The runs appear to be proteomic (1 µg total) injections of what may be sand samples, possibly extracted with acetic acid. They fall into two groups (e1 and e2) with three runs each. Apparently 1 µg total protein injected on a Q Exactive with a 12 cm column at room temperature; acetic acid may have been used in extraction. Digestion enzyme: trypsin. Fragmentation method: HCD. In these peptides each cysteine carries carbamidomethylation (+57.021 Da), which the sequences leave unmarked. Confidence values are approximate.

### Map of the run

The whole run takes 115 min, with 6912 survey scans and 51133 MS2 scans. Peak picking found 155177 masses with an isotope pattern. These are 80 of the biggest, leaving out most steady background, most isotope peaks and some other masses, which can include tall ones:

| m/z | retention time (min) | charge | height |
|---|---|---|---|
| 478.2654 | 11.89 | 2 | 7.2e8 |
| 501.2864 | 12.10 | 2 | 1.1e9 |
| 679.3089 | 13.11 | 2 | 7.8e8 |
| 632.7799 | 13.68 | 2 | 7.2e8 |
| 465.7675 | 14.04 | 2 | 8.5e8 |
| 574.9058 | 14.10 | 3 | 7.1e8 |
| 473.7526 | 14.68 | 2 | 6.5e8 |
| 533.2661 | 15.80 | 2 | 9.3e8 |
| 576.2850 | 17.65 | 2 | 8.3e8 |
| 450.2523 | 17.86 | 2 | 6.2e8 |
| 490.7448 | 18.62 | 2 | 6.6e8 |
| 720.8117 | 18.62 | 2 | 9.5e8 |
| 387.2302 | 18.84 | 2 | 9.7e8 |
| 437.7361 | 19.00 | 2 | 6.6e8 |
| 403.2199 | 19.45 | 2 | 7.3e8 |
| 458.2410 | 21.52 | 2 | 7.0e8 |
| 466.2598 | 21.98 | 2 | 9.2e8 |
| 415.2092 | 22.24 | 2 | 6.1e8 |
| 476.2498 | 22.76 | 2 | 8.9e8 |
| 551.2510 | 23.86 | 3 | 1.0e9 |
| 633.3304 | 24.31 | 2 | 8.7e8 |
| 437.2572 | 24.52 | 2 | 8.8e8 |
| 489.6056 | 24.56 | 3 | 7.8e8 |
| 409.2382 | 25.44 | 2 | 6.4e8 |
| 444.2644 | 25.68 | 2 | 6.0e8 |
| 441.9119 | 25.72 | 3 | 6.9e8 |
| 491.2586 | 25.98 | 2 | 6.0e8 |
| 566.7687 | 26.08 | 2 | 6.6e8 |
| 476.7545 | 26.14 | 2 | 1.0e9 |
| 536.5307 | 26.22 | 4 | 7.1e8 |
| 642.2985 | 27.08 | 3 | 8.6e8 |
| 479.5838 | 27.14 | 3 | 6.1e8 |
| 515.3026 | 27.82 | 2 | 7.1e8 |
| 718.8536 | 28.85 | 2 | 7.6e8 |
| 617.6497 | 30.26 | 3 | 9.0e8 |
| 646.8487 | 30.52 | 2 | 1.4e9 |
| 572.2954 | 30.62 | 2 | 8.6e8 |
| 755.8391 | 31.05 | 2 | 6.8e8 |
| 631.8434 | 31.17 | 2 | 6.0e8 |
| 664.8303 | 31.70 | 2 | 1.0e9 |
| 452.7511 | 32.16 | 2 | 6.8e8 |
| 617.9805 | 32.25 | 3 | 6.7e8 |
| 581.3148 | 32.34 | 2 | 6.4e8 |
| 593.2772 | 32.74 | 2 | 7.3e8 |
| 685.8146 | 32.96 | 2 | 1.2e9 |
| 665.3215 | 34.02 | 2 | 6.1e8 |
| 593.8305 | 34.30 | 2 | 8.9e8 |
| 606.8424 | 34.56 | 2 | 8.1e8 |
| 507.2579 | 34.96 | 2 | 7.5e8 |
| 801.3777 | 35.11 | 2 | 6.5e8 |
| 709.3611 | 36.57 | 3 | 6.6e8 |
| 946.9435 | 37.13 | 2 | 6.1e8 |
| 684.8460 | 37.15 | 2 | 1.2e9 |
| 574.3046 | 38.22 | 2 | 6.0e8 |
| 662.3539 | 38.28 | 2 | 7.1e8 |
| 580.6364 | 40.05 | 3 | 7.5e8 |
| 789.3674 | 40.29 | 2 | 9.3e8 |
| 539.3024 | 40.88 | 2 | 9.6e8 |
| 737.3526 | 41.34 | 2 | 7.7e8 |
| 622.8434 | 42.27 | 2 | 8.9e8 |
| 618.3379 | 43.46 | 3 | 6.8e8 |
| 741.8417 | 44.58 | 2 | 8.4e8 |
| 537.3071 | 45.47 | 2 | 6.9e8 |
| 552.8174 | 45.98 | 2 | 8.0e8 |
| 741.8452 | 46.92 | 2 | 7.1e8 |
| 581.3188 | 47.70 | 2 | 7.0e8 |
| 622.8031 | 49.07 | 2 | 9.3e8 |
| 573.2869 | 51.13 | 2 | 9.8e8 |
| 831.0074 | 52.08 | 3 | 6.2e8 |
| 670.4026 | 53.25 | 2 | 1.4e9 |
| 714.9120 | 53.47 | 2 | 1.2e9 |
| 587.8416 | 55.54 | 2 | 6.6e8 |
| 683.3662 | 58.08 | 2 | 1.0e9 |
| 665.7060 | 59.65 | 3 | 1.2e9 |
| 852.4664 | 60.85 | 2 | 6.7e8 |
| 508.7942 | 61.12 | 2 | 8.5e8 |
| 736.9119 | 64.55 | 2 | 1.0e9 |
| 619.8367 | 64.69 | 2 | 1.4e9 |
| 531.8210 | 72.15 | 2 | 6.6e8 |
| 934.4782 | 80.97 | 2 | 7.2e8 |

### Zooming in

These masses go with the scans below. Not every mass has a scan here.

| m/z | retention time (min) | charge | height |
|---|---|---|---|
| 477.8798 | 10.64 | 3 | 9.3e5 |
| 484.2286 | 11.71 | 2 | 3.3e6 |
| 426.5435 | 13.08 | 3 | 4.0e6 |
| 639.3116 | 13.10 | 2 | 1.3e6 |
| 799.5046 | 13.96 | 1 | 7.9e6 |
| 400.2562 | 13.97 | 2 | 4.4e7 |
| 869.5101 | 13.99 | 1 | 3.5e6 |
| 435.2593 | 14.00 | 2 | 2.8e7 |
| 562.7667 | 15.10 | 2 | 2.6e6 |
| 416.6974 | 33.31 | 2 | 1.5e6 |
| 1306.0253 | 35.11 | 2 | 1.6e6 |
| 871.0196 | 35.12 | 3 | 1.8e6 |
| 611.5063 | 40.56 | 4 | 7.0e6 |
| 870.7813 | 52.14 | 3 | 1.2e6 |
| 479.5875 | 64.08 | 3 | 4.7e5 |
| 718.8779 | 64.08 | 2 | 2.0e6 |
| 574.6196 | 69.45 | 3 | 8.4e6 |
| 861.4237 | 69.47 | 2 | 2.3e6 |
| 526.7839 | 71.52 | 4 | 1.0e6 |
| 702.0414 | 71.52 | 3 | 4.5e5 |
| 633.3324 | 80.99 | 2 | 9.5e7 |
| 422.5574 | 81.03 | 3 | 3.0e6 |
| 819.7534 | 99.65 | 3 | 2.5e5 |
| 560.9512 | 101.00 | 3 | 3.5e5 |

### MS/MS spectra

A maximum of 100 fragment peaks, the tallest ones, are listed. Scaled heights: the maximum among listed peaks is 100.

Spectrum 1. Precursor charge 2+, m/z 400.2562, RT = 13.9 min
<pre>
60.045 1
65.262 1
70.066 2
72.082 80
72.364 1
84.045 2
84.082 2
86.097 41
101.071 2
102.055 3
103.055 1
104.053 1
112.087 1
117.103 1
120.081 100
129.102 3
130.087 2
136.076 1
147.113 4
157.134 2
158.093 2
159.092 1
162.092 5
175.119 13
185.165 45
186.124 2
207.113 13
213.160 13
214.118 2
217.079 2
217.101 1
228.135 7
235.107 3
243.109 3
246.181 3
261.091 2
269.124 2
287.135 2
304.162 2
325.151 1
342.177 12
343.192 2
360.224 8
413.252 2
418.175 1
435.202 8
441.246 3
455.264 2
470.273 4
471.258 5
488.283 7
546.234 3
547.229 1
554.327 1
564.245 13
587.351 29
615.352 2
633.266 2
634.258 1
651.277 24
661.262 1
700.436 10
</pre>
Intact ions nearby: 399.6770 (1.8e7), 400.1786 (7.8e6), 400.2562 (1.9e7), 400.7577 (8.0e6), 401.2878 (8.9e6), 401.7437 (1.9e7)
Annotated peaks: 147.11 is y1 +K | 246.18 is y2 +V | 360.22 is y3 +N | 488.28 is y4 +Q | 587.35 is y5 +V | 700.44 is y6 +L | 213.16 is b2 +VL | 554.33 is b5 +VQN | 129.10 is y1-18 | 130.09 is y1-17 | 470.27 is y4-18 | 471.26 is y4-17 | 185.17 is a2 | 186.12 is internal NV-28 | 214.12 is internal NV | 228.14 is internal VQ | 243.11 is internal QN | 342.18 is internal VQN | 441.25 is internal VQNV | 455.26 is internal LVQN | 72.08 is Imm-V | 84.05 is Imm-Q-17 | 84.08 is Imm-K-17 | 86.10 is Imm-L/I | 101.07 is Imm-Q
Top candidate: VLVQNVK
Certainty: firm

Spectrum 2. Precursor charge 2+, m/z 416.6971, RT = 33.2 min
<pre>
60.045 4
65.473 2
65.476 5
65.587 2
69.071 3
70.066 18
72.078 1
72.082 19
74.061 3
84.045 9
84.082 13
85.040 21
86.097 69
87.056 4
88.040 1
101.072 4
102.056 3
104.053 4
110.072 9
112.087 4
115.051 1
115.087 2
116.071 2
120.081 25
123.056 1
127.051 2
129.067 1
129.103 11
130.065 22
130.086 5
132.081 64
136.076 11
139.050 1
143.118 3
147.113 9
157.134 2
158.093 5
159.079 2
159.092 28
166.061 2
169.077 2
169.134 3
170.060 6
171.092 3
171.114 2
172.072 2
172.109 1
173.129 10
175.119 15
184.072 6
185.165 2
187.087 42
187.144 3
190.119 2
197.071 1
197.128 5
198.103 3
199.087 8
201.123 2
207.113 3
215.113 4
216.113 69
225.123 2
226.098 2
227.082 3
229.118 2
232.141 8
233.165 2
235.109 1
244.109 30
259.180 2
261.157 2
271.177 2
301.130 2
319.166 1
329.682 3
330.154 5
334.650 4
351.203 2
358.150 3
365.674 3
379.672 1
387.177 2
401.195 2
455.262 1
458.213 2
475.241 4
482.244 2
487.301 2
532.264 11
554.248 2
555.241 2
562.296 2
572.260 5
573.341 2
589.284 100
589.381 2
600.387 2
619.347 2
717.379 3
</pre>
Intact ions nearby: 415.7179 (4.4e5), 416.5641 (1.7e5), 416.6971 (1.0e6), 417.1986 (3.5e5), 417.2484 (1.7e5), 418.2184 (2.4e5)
Annotated peaks: 175.12 is y1 +R | 232.14 is y2 +G | 475.24 is y4 +GW | 532.26 is y5 +G | 589.28 is y6 +G | 244.11 is b2 +GW | 301.13 is b3 +G | 358.15 is b4 +G | 158.09 is y1-17 | 215.11 is y2-17 | 401.20 is y3-17 | 458.21 is y4-17 | 572.26 is y6-17 | 379.67 is y7-17^2+ | 226.10 is b2-18 | 216.11 is a2 | 330.15 is a4 | 172.07 is internal GGG | 112.09 is Imm-R-17 | 159.09 is Imm-W
Top candidate: GWGGGWGR
Certainty: firm

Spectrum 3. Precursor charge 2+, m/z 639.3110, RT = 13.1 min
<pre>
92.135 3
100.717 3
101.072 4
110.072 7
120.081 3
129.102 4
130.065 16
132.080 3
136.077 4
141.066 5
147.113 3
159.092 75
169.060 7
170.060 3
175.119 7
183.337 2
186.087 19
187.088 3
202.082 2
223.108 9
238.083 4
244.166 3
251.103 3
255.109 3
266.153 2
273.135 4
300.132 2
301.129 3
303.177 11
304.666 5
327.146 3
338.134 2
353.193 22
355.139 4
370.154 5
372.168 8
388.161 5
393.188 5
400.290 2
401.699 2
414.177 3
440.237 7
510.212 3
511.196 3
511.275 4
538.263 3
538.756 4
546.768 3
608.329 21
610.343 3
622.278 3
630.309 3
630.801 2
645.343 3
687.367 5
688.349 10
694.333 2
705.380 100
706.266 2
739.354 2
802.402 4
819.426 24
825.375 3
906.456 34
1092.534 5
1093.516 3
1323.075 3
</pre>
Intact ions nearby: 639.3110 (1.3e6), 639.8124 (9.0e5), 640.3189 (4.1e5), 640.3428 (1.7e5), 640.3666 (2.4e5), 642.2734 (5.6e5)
Annotated peaks: 175.12 is y1 +R | 303.18 is y3 +GA | 440.24 is y4 +H | 511.28 is y5 +A | 608.33 is y6 +P | 304.67 is y6^2+ | 705.38 is y7 +P | 353.19 is y7^2+ | 819.43 is y8 +N | 906.46 is y9 +S | 1092.53 is y10 +W | 546.77 is y10^2+ | 186.09 is b2 +AN | 372.17 is b3 +W | 688.35 is y7-17 | 802.40 is y8-17 | 401.70 is y8-17^2+ | 538.26 is y10-17^2+ | 169.06 is b2-17 | 355.14 is b3-17 | 630.31 is p-18^2+ | 630.80 is p-17^2+ | 202.08 is internal SN | 273.14 is internal NW-28 | 301.13 is internal NW | 370.15 is internal NWS-18 | 388.16 is internal NWS | 110.07 is Imm-H | 159.09 is Imm-W
Top candidate: ANWSNPPAHGAR
Certainty: firm

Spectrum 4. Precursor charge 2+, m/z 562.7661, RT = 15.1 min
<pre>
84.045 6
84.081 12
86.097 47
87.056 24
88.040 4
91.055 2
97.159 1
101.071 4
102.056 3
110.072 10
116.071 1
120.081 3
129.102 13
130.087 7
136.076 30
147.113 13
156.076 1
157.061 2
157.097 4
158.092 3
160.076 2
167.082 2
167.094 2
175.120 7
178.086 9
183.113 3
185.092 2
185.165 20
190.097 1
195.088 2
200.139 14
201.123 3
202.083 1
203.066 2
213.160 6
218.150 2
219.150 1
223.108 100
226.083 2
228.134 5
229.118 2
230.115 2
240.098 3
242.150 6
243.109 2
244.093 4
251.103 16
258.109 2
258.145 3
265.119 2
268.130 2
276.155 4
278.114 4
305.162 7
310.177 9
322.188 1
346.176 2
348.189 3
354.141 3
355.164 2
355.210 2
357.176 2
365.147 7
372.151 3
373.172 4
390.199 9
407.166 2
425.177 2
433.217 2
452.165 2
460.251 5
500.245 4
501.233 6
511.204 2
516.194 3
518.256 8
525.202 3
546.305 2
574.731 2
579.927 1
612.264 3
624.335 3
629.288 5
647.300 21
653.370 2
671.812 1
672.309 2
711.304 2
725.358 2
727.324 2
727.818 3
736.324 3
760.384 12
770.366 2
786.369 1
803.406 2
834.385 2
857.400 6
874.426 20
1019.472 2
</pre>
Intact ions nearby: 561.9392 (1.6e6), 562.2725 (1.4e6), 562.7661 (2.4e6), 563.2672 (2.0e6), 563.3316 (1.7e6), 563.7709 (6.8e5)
Annotated peaks: 147.11 is y1 +K | 276.16 is y2 +E | 390.20 is y3 +N | 518.26 is y4 +Q | 647.30 is y5 +E | 760.38 is y6 +I | 874.43 is y7 +N | 251.10 is b2 +SY | 365.15 is b3 +N | 129.10 is y1-18 | 130.09 is y1-17 | 258.15 is y2-18 | 373.17 is y3-17 | 500.25 is y4-18 | 501.23 is y4-17 | 629.29 is y5-18 | 857.40 is y7-17 | 1019.47 is y8-18 | 223.11 is a2 | 200.14 is internal NI-28 | 226.08 is internal NE-18 | 228.13 is internal NI | 230.12 is internal EQ-28 | 240.10 is internal EQ-18 | 243.11 is internal QN | 244.09 is internal NE | 258.11 is internal EQ | 278.11 is internal YN | 354.14 is internal EQN-18 | 357.18 is internal NIE | 372.15 is internal EQN | 84.05 is Imm-E-18 | 84.08 is Imm-K-17 | 86.10 is Imm-L/I | 87.06 is Imm-N | 101.07 is Imm-Q | 102.06 is Imm-E | 136.08 is Imm-Y
Top candidate: SYNIEQNEK
Certainty: firm

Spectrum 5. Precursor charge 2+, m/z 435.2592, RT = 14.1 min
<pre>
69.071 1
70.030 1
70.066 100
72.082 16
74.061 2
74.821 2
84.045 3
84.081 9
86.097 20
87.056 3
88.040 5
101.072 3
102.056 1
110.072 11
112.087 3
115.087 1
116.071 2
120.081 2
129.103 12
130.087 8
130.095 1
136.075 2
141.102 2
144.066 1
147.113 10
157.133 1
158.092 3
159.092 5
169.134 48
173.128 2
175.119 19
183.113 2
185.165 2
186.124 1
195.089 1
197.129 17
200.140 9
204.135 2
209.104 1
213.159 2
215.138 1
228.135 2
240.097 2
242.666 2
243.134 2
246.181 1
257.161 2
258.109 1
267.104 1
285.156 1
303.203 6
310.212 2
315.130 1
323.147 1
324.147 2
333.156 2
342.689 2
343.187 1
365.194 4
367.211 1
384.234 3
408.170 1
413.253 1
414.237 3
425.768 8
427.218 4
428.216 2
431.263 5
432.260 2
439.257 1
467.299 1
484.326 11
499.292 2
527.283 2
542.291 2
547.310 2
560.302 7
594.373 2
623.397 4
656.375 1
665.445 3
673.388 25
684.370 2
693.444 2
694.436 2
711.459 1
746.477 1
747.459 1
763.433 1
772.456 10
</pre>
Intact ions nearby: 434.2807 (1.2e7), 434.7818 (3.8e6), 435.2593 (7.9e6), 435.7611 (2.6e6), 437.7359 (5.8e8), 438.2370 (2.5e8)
Annotated peaks: 147.11 is y1 +K | 246.18 is y2 +V | 303.20 is y3 +G | 431.26 is y4 +Q | 560.30 is y5 +E | 673.39 is y6 +I | 772.46 is y7 +V | 197.13 is b2 +PV | 310.21 is b3 +I | 439.26 is b4 +E | 129.10 is y1-18 | 130.09 is y1-17 | 413.25 is y4-18 | 414.24 is y4-17 | 542.29 is y5-18 | 169.13 is a2 | 185.17 is internal VI-28 | 213.16 is internal VI | 215.14 is internal IE-28 | 240.10 is internal EQ-18 | 243.13 is internal IE | 258.11 is internal EQ | 285.16 is internal QGV | 315.13 is internal EQG | 428.22 is internal IEQG | 70.07 is Imm-P | 72.08 is Imm-V | 84.05 is Imm-E-18 | 84.08 is Imm-K-17 | 86.10 is Imm-L/I | 101.07 is Imm-Q | 102.06 is Imm-E
Top candidate: PVIEQGVK
Certainty: firm

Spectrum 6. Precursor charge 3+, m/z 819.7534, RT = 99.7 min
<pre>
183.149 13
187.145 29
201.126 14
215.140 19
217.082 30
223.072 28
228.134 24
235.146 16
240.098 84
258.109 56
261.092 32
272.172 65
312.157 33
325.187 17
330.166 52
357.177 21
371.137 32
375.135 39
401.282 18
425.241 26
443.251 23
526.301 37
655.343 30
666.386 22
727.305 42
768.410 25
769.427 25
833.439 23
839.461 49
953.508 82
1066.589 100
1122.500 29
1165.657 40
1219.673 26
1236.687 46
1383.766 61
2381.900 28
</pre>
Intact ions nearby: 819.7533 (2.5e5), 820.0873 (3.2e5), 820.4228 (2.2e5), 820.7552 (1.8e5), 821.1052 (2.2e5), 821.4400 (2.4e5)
Annotated peaks: 526.30 is y4 | 655.34 is y5 +E | 839.46 is y7 +AL | 953.51 is y8 +N | 1066.59 is y9 +L | 1165.66 is y10 +V | 1236.69 is y11 +A | 1383.77 is y12 +F | 258.11 is b2 +EQ | 1219.67 is y11-17 | 240.10 is b2-18 | 371.14 is b3-18 | 727.31 is b6-18 | 217.08 is internal SE | 228.13 is internal NL | 261.09 is internal ME | 312.16 is internal LSE-18 | 330.17 is internal LSE | 357.18 is internal ENL | 375.14 is internal MEN | 443.25 is internal LSEL
Top candidate: EQMENLSELFAVLNALEHLEK
Certainty: firm

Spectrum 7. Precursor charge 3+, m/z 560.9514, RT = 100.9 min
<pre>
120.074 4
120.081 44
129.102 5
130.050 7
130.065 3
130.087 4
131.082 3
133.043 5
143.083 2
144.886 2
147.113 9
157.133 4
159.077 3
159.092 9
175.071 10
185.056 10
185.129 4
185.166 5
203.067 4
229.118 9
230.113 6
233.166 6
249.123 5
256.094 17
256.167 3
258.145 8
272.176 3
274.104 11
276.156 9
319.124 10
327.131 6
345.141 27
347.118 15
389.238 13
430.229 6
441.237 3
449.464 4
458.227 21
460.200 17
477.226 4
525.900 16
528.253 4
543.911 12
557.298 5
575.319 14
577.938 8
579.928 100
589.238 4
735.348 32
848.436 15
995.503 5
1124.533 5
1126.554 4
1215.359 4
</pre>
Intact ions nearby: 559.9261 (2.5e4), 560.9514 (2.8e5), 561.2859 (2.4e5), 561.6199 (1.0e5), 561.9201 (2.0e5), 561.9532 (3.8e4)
Annotated peaks: 147.11 is y1 +K | 276.16 is y2 +E | 389.24 is y3 +L | 575.32 is y4 +W | 735.35 is y5 +C | 848.44 is y6 +L | 995.50 is y7 +F | 203.07 is b2 +DS | 274.10 is b3 +A | 345.14 is b4 +A | 458.23 is b5 +L | 557.30 is b6 +V | 129.10 is y1-18 | 130.09 is y1-17 | 258.15 is y2-18 | 185.06 is b2-18 | 256.09 is b3-18 | 327.13 is b4-18 | 175.07 is a2 | 430.23 is a5 | 131.08 is internal SA-28 | 143.08 is internal AA | 157.13 is internal AL-28 | 159.08 is internal SA | 185.13 is internal AL | 229.12 is internal VE | 230.11 is internal SAA | 256.17 is internal AAL | 319.12 is internal CW-28 | 347.12 is internal CW | 460.20 is internal LCW | 120.08 is Imm-F | 133.04 is Imm-C(cam) | 159.09 is Imm-W
Top candidate: DSAALVEFLCWLEK
Certainty: firm

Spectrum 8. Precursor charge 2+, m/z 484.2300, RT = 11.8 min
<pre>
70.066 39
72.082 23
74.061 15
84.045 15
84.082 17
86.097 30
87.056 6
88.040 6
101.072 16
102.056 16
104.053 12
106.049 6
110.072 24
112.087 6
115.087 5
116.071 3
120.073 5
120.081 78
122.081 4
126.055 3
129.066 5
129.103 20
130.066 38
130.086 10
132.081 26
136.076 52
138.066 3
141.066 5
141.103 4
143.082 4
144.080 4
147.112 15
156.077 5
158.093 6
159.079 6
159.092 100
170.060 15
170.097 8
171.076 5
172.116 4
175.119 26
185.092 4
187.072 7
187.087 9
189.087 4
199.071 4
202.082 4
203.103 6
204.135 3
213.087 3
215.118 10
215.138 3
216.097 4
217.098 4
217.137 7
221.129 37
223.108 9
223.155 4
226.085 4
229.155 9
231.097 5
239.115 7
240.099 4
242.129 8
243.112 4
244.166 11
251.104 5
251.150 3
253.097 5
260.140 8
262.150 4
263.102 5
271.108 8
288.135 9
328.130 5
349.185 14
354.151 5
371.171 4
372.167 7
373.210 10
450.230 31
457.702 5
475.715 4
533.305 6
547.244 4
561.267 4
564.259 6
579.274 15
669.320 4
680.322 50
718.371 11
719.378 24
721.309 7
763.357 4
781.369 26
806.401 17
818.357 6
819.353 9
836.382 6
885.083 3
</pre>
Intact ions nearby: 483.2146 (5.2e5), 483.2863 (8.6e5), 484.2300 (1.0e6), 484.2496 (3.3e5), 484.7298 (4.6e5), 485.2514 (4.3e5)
Annotated peaks: 175.12 is y1 +R | 262.15 is y2 +S | 349.19 is y3 +S | 450.23 is y4 +T | 579.27 is y5 +E | 680.32 is y6 +T | 781.37 is y7 +T | 288.14 is b2 +WT | 158.09 is y1-17 | 561.27 is y5-18 | 763.36 is y7-18 | 371.17 is b3-18 | 260.14 is a2 | 475.72 is p-17^2+ | 74.06 is Imm-T | 84.05 is Imm-E-18 | 102.06 is Imm-E | 112.09 is Imm-R-17 | 159.09 is Imm-W
Top candidate: WTTETSSR
Certainty: firm

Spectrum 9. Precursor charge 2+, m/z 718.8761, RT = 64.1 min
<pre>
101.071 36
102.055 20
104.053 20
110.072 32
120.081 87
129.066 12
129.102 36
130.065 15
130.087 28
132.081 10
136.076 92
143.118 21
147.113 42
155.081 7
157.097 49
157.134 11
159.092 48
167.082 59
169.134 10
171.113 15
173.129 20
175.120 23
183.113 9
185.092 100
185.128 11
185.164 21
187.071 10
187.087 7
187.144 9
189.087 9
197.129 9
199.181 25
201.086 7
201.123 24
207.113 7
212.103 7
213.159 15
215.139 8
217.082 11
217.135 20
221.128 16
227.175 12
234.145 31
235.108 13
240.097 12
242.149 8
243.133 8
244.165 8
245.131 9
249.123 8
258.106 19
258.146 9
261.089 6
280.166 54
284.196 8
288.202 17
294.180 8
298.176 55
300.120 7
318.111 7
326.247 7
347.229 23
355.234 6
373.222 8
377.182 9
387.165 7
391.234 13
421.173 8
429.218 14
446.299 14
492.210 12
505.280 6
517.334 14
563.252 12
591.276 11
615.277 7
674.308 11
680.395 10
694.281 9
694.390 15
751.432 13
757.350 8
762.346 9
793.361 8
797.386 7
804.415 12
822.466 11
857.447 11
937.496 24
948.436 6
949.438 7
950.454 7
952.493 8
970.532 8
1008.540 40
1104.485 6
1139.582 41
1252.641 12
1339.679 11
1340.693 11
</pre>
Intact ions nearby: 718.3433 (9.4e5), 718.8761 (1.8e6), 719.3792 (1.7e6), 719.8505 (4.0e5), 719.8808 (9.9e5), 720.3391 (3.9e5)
Annotated peaks: 147.11 is y1 +K | 234.15 is y2 +S | 347.23 is y3 +L | 446.30 is y4 +V | 517.33 is y5 +A | 680.40 is y6 +Y | 751.43 is y7 +A | 822.47 is y8 +A | 937.50 is y9 +D | 1008.54 is y10 +A | 1139.58 is y11 +M | 1252.64 is y12 +I | 1339.68 is y13 +S | 185.09 is b2 +PS | 298.18 is b3 +I | 429.22 is b4 +M | 615.28 is b6 +AD | 757.35 is b8 +AA | 129.10 is y1-18 | 130.09 is y1-17 | 167.08 is b2-18 | 280.17 is b3-18 | 157.10 is a2 | 143.12 is internal AV-28 | 171.11 is internal AV | 173.13 is internal SI-28 | 183.11 is internal SI-18 | 185.16 is internal VL-28 | 187.07 is internal AD | 201.12 is internal SI | 207.11 is internal AY-28 | 213.16 is internal VL | 217.14 is internal IM-28 | 235.11 is internal AY | 245.13 is internal IM | 258.11 is internal ADA | 284.20 is internal AVL | 318.11 is internal MAD | 377.18 is internal AAYA | 421.17 is internal DAAY | 104.05 is Imm-M | 136.08 is Imm-Y | 1340.69 is y13 isotope
Top candidate: PSIMADAAYAVLSK
Certainty: firm

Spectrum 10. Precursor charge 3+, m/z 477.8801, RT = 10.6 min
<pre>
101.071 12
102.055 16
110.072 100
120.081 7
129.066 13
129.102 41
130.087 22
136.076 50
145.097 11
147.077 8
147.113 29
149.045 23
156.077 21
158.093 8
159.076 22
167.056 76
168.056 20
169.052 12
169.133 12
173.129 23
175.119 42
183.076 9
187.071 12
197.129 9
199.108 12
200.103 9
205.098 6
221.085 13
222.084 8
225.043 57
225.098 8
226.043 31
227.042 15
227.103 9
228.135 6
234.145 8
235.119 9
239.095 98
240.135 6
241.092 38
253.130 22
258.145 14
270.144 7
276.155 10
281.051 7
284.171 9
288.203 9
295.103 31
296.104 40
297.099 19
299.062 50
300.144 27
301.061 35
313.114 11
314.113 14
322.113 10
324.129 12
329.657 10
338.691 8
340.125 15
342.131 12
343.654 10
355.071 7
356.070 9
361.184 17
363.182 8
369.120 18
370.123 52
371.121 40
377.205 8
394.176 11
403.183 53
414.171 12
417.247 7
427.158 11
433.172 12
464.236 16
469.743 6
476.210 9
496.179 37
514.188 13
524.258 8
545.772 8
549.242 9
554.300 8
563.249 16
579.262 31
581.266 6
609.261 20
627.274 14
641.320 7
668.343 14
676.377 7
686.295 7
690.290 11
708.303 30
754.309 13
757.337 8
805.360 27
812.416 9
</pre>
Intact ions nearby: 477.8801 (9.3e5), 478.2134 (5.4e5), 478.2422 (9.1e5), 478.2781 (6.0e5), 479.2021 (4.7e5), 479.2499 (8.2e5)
Annotated peaks: 147.11 is y1 +K | 276.16 is y2 +E | 377.21 is y3 +T | 464.24 is y4 +S | 579.26 is y5 +D | 708.30 is y6 +E | 805.36 is y7 +P | 403.18 is y7^2+ | 340.13 is b3 +SDH | 427.16 is b4 +S | 514.19 is b5 +S | 627.27 is b6 +L | 129.10 is y1-18 | 130.09 is y1-17 | 258.15 is y2-18 | 690.29 is y6-18 | 394.18 is y7-18^2+ | 322.11 is b3-18 | 496.18 is b5-18 | 609.26 is b6-18 | 342.13 is internal PED | 102.06 is Imm-E | 110.07 is Imm-H
Top candidate: SDHSSLPEDSTEK
Certainty: firm

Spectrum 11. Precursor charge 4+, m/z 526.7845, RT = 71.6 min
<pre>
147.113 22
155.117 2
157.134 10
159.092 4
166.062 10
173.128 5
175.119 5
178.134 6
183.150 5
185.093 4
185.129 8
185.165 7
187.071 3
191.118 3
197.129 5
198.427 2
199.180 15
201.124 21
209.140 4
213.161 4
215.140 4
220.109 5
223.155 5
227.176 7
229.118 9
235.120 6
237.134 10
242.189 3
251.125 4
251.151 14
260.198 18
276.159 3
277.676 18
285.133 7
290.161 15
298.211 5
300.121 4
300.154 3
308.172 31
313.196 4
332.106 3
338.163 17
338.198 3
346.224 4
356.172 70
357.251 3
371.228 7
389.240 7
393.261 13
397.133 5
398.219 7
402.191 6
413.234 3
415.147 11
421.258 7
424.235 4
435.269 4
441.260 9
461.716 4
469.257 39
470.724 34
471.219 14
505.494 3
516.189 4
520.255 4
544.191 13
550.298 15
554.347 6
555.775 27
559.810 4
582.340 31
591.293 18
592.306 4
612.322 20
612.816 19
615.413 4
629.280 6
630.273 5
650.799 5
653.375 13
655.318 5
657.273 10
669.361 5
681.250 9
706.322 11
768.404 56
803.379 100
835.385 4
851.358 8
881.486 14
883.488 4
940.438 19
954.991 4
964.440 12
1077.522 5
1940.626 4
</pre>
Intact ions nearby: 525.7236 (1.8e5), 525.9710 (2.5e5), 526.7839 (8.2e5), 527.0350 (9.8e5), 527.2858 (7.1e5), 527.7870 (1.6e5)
Annotated peaks: 147.11 is y1 +K | 260.20 is y2 +L | 389.24 is y3 +E | 591.29 is y5 +SD | 706.32 is y6 +D | 803.38 is y7 +P | 402.19 is y7^2+ | 940.44 is y8 +H | 470.72 is y8^2+ | 520.26 is y9^2+ +V | 555.78 is y10^2+ +A | 612.32 is y11^2+ +L | 356.17 is b3 +AFH | 469.26 is b4 +L | 582.34 is b5 +L | 653.38 is b6 +A | 768.40 is b7 +D | 881.49 is b8 +L | 371.23 is y3-18 | 461.72 is y8-18^2+ | 338.16 is b3-18 | 191.12 is a2 | 441.26 is a4 | 554.35 is a5 | 157.13 is internal LA-28 | 185.13 is internal LA | 187.07 is internal AD | 199.18 is internal LL-28 | 201.12 is internal DL-28 | 209.14 is internal VH-28 | 223.16 is internal HL-28 | 227.18 is internal LL | 229.12 is internal DL | 235.12 is internal HP | 237.13 is internal VH | 251.15 is internal HL | 285.13 is internal FH | 298.21 is internal LLA | 300.12 is internal PDS | 300.15 is internal LAD | 308.17 is internal AVH | 332.11 is internal SDE | 398.22 is internal FHL | 415.15 is internal PDSD | 421.26 is internal LAVH | 435.27 is internal HLLA | 544.19 is internal PDSDE | 657.27 is internal PDSDEL
Top candidate: AFHLLADLLAVHPDSDELK
Certainty: firm

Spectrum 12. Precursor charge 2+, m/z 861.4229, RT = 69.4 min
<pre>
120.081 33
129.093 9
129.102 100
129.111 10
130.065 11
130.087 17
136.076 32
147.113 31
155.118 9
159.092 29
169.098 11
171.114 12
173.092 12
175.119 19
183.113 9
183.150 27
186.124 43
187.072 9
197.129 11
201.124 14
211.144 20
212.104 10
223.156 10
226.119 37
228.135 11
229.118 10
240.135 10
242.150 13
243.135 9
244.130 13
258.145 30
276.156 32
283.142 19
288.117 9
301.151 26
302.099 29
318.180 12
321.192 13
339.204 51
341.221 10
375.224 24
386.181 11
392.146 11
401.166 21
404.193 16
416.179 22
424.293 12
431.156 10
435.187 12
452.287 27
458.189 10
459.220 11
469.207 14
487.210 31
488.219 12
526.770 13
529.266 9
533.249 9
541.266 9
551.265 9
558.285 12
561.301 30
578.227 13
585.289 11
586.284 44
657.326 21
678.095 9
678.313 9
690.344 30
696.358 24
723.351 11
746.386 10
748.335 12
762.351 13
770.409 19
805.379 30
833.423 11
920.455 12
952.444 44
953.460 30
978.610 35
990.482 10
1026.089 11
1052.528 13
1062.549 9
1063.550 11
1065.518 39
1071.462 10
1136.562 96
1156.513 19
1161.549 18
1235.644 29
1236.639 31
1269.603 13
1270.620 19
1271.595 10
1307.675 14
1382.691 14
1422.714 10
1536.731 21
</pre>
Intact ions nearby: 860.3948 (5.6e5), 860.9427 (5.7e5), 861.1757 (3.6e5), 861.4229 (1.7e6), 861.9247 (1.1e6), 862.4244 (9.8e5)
Annotated peaks: 147.11 is y1 +K | 276.16 is y2 +E | 375.22 is y3 +V | 561.30 is y4 +W | 690.34 is y5 +E | 805.38 is y6 +D | 952.44 is y7 +F | 1065.52 is y8 +L | 1136.56 is y9 +A | 1235.64 is y10 +V | 1536.73 is y13 +DDA | 186.12 is b2 +GK | 301.15 is b3 +D | 416.18 is b4 +D | 487.21 is b5 +A | 586.28 is b6 +V | 657.33 is b7 +A | 770.41 is b8 +L | 1161.55 is b11 +FDE | 129.10 is y1-18 | 130.09 is y1-17 | 258.15 is y2-18 | 169.10 is b2-17 | 283.14 is b3-18 | 469.21 is b5-18 | 459.22 is a5 | 558.29 is a6 | 171.11 is internal AV | 187.07 is internal DA | 201.12 is internal VE-28 | 229.12 is internal VE | 242.15 is internal AVA | 244.13 is internal KD | 302.10 is internal DDA | 392.15 is internal FDE | 401.17 is internal DDAV | 431.16 is internal DEW | 578.23 is internal FDEW | 120.08 is Imm-F | 159.09 is Imm-W | 1236.64 is y10 isotope
Top candidate: GKDDAVALFDEWVEK
Certainty: firm

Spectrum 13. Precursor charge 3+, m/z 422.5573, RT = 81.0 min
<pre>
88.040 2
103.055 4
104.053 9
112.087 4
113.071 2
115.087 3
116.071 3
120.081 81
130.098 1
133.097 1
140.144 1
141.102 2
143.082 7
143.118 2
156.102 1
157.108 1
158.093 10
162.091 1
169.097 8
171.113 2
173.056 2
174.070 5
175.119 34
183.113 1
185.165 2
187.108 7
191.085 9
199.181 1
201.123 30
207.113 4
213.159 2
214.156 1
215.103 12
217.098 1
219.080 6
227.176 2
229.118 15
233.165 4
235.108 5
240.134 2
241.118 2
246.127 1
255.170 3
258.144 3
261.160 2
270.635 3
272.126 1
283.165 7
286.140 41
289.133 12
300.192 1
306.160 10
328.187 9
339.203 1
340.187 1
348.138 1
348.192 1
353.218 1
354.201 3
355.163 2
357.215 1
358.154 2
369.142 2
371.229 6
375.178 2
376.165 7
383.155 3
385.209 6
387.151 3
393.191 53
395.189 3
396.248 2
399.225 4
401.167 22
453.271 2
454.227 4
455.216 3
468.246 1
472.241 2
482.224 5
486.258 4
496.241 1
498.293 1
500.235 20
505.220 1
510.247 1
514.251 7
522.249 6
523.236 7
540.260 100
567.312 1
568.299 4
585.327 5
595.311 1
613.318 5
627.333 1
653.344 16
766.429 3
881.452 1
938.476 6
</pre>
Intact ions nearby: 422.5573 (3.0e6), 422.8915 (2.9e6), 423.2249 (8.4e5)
Annotated peaks: 175.12 is y1 +R | 306.16 is y2 +M | 393.19 is y3 +S | 540.26 is y4 +F | 270.64 is y4^2+ | 653.34 is y5 +L | 766.43 is y6 +I | 881.45 is y7 +D | 938.48 is y8 +G | 215.10 is b2 +VD | 328.19 is b3 +I | 385.21 is b4 +G | 500.24 is b5 +D | 613.32 is b6 +I | 157.11 is y1-18 | 158.09 is y1-17 | 289.13 is y2-17 | 375.18 is y3-18 | 376.17 is y3-17 | 522.25 is y4-18 | 523.24 is y4-17 | 482.22 is b5-18 | 595.31 is b6-18 | 187.11 is a2 | 300.19 is a3 | 357.22 is a4 | 472.24 is a5 | 585.33 is a6 | 143.12 is internal IG-28 | 171.11 is internal IG | 173.06 is internal GD | 191.09 is internal SM-28 | 199.18 is internal IL-28 | 201.12 is internal DI-28 | 207.11 is internal FS-28 | 217.10 is internal FS-18 | 219.08 is internal SM | 227.18 is internal IL | 229.12 is internal DI | 233.17 is internal LF-28 | 235.11 is internal FS | 261.16 is internal LF | 286.14 is internal DIG | 348.19 is internal LFS | 399.23 is internal IGDI | 401.17 is internal DIGD | 88.04 is Imm-D | 104.05 is Imm-M | 112.09 is Imm-R-17 | 120.08 is Imm-F
Top candidate: VDIGDILFSMR
Certainty: firm

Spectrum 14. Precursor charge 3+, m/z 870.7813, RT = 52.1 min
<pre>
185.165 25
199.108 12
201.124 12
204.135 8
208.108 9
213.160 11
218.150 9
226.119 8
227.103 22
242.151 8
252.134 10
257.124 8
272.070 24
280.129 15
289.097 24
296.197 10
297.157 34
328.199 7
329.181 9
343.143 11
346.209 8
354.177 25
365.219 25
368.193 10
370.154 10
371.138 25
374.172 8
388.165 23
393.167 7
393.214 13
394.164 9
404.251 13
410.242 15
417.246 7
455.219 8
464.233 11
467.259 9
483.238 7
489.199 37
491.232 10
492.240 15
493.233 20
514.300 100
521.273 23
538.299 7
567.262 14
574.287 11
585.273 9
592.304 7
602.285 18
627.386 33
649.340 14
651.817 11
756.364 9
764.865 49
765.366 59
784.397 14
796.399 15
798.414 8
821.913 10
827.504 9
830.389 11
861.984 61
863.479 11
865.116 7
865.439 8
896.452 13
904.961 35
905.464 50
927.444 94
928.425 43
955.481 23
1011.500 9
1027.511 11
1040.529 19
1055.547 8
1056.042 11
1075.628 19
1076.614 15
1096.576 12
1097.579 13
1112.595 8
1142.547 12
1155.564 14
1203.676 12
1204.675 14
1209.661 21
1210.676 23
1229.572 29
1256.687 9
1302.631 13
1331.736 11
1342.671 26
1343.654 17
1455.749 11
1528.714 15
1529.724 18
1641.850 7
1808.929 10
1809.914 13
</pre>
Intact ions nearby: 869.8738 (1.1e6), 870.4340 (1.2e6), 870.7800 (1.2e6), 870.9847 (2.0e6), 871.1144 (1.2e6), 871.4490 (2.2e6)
Annotated peaks: 204.14 is y2 +GK | 404.25 is y4 +SL | 798.41 is y7 +HQE | 1142.55 is y10 +DTQ | 1229.57 is y11 +S | 1342.67 is y12 +L | 1455.75 is y13 +I | 1808.93 is y17 | 904.96 is y17^2+ | 955.48 is y18^2+ +T | 1055.55 is y20^2+ +TV | 289.10 is b2 +QC | 388.17 is b3 +V | 455.22 is y8-17^2+ | 896.45 is y17-17^2+ | 272.07 is b2-17 | 370.15 is b3-18 | 371.14 is b3-17 | 483.24 is b4-18 | 585.27 is b5-17 | 784.40 is b7-18 | 865.12 is p-17^3+ | 257.12 is internal AGQ | 354.18 is internal PAGQ | 467.26 is internal PAGQI | 905.46 is y17^2+ isotope | 1056.04 is y20^2+ isotope
Top candidate: QCVITVTPAGQILSDTQHQESLGK
Certainty: firm
Probable second peptide in the scan: QPALQQFTTVLPAQAK [z=2] - 218.15 is y2 | 226.12 is b2 | 297.16 is b3 | 346.21 is y3 | 410.24 is b4 | 417.25 is y4 | 514.30 is y5 | 538.30 is b5 | 627.39 is y6 | 827.50 is y8 | 1203.68 is y11 | 1331.74 is y12

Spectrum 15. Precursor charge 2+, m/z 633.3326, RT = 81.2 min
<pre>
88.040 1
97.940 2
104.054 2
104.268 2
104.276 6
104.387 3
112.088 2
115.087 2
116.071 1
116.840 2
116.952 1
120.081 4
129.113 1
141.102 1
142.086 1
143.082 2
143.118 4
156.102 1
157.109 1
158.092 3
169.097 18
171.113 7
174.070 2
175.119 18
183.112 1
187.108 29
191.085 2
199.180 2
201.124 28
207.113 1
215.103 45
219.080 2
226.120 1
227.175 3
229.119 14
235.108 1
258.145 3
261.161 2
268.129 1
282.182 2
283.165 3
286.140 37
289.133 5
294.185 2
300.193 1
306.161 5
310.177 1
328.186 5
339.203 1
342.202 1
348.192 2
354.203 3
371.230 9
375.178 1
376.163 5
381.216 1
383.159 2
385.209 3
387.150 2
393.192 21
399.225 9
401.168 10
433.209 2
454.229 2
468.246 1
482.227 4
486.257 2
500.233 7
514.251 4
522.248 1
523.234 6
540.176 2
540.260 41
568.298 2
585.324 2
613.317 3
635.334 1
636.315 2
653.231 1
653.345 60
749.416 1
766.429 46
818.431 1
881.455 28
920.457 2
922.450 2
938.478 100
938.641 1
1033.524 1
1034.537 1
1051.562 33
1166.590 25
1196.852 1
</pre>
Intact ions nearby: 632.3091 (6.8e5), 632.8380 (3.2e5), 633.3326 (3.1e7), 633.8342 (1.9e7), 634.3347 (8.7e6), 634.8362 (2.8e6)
The same neutral mass as scan 13, in a different charge state and at about the same time. The peaks in common include that scan's y1, y2, y3, y4, y5, y6, y7 and y8.
Annotated peaks: 175.12 is y1 +R | 306.16 is y2 +M | 393.19 is y3 +S | 540.26 is y4 +F | 653.35 is y5 +L | 766.43 is y6 +I | 881.46 is y7 +D | 938.48 is y8 +G | 1051.56 is y9 +I | 1166.59 is y10 +D | 215.10 is b2 +VD | 328.19 is b3 +I | 385.21 is b4 +G | 500.23 is b5 +D | 613.32 is b6 +I | 157.11 is y1-18 | 158.09 is y1-17 | 289.13 is y2-17 | 375.18 is y3-18 | 376.16 is y3-17 | 522.25 is y4-18 | 523.23 is y4-17 | 635.33 is y5-18 | 636.32 is y5-17 | 1034.54 is y9-17 | 310.18 is b3-18 | 482.23 is b5-18 | 187.11 is a2 | 300.19 is a3 | 585.32 is a6 | 143.12 is internal IG-28 | 171.11 is internal IG | 191.09 is internal SM-28 | 199.18 is internal IL-28 | 201.12 is internal DI-28 | 207.11 is internal FS-28 | 219.08 is internal SM | 227.18 is internal IL | 229.12 is internal DI | 235.11 is internal FS | 261.16 is internal LF | 286.14 is internal DIG | 342.20 is internal DIL | 348.19 is internal LFS | 399.23 is internal IGDI | 401.17 is internal DIGD | 88.04 is Imm-D | 104.05 is Imm-M | 112.09 is Imm-R-17 | 120.08 is Imm-F | 129.11 is Imm-R
Top candidate: VDIGDILFSMR
Certainty: firm

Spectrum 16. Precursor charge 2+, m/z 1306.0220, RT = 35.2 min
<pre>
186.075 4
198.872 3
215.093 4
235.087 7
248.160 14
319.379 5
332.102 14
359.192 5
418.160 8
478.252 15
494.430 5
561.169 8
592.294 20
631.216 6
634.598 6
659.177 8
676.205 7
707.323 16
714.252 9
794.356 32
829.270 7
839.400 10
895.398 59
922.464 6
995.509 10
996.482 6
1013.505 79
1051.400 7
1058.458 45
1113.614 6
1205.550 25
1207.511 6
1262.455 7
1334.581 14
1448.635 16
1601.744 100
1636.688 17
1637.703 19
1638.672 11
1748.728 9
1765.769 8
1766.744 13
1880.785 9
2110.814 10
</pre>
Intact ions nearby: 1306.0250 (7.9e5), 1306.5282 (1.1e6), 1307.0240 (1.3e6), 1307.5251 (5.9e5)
Annotated peaks: 248.16 is y2 +TK | 478.25 is y4 +TE | 592.29 is y5 +N | 707.32 is y6 +D | 794.36 is y7 +S | 895.40 is y8 +T | 1058.46 is y9 +Y | 1205.55 is y10 +F | 1334.58 is y11 +E | 1448.64 is y12 +N | 1636.69 is y14 +ST | 1765.77 is y15 +E | 1880.79 is y16 +D | 359.19 is y3-18 | 1748.73 is y15-17 | 714.25 is b7-17 | 829.27 is b8-17 | 332.10 is internal CGN | 418.16 is internal TSDN | 1637.70 is y14 isotope
Top candidate: GLCGNNDDESTNEFYTSDNTETK
Certainty: firm

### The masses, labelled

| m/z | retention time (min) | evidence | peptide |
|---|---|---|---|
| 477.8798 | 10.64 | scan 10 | SDHSSLPEDSTEK |
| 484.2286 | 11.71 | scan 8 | WTTETSSR |
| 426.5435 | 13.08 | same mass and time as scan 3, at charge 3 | ANWSNPPAHGAR |
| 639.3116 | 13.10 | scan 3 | ANWSNPPAHGAR |
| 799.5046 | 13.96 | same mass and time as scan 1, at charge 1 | VLVQNVK |
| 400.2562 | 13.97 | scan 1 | VLVQNVK |
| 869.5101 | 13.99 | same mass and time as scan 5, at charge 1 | PVIEQGVK |
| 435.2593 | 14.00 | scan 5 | PVIEQGVK |
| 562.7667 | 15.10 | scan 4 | SYNIEQNEK |
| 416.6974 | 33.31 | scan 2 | GWGGGWGR |
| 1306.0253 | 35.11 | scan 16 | GLCGNNDDESTNEFYTSDNTETK |
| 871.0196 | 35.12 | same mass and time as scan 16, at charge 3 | GLCGNNDDESTNEFYTSDNTETK |
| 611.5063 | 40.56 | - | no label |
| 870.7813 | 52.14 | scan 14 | QCVITVTPAGQILSDTQHQESLGK |
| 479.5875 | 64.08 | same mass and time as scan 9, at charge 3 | PSIMADAAYAVLSK |
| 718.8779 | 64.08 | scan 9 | PSIMADAAYAVLSK |
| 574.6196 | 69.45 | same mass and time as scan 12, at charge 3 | GKDDAVALFDEWVEK |
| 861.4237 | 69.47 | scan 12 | GKDDAVALFDEWVEK |
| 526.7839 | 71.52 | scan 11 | AFHLLADLLAVHPDSDELK |
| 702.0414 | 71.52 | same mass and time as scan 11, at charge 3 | AFHLLADLLAVHPDSDELK |
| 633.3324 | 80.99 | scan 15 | VDIGDILFSMR |
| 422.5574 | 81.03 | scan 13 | VDIGDILFSMR |
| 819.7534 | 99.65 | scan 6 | EQMENLSELFAVLNALEHLEK |
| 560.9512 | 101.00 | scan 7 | DSAALVEFLCWLEK |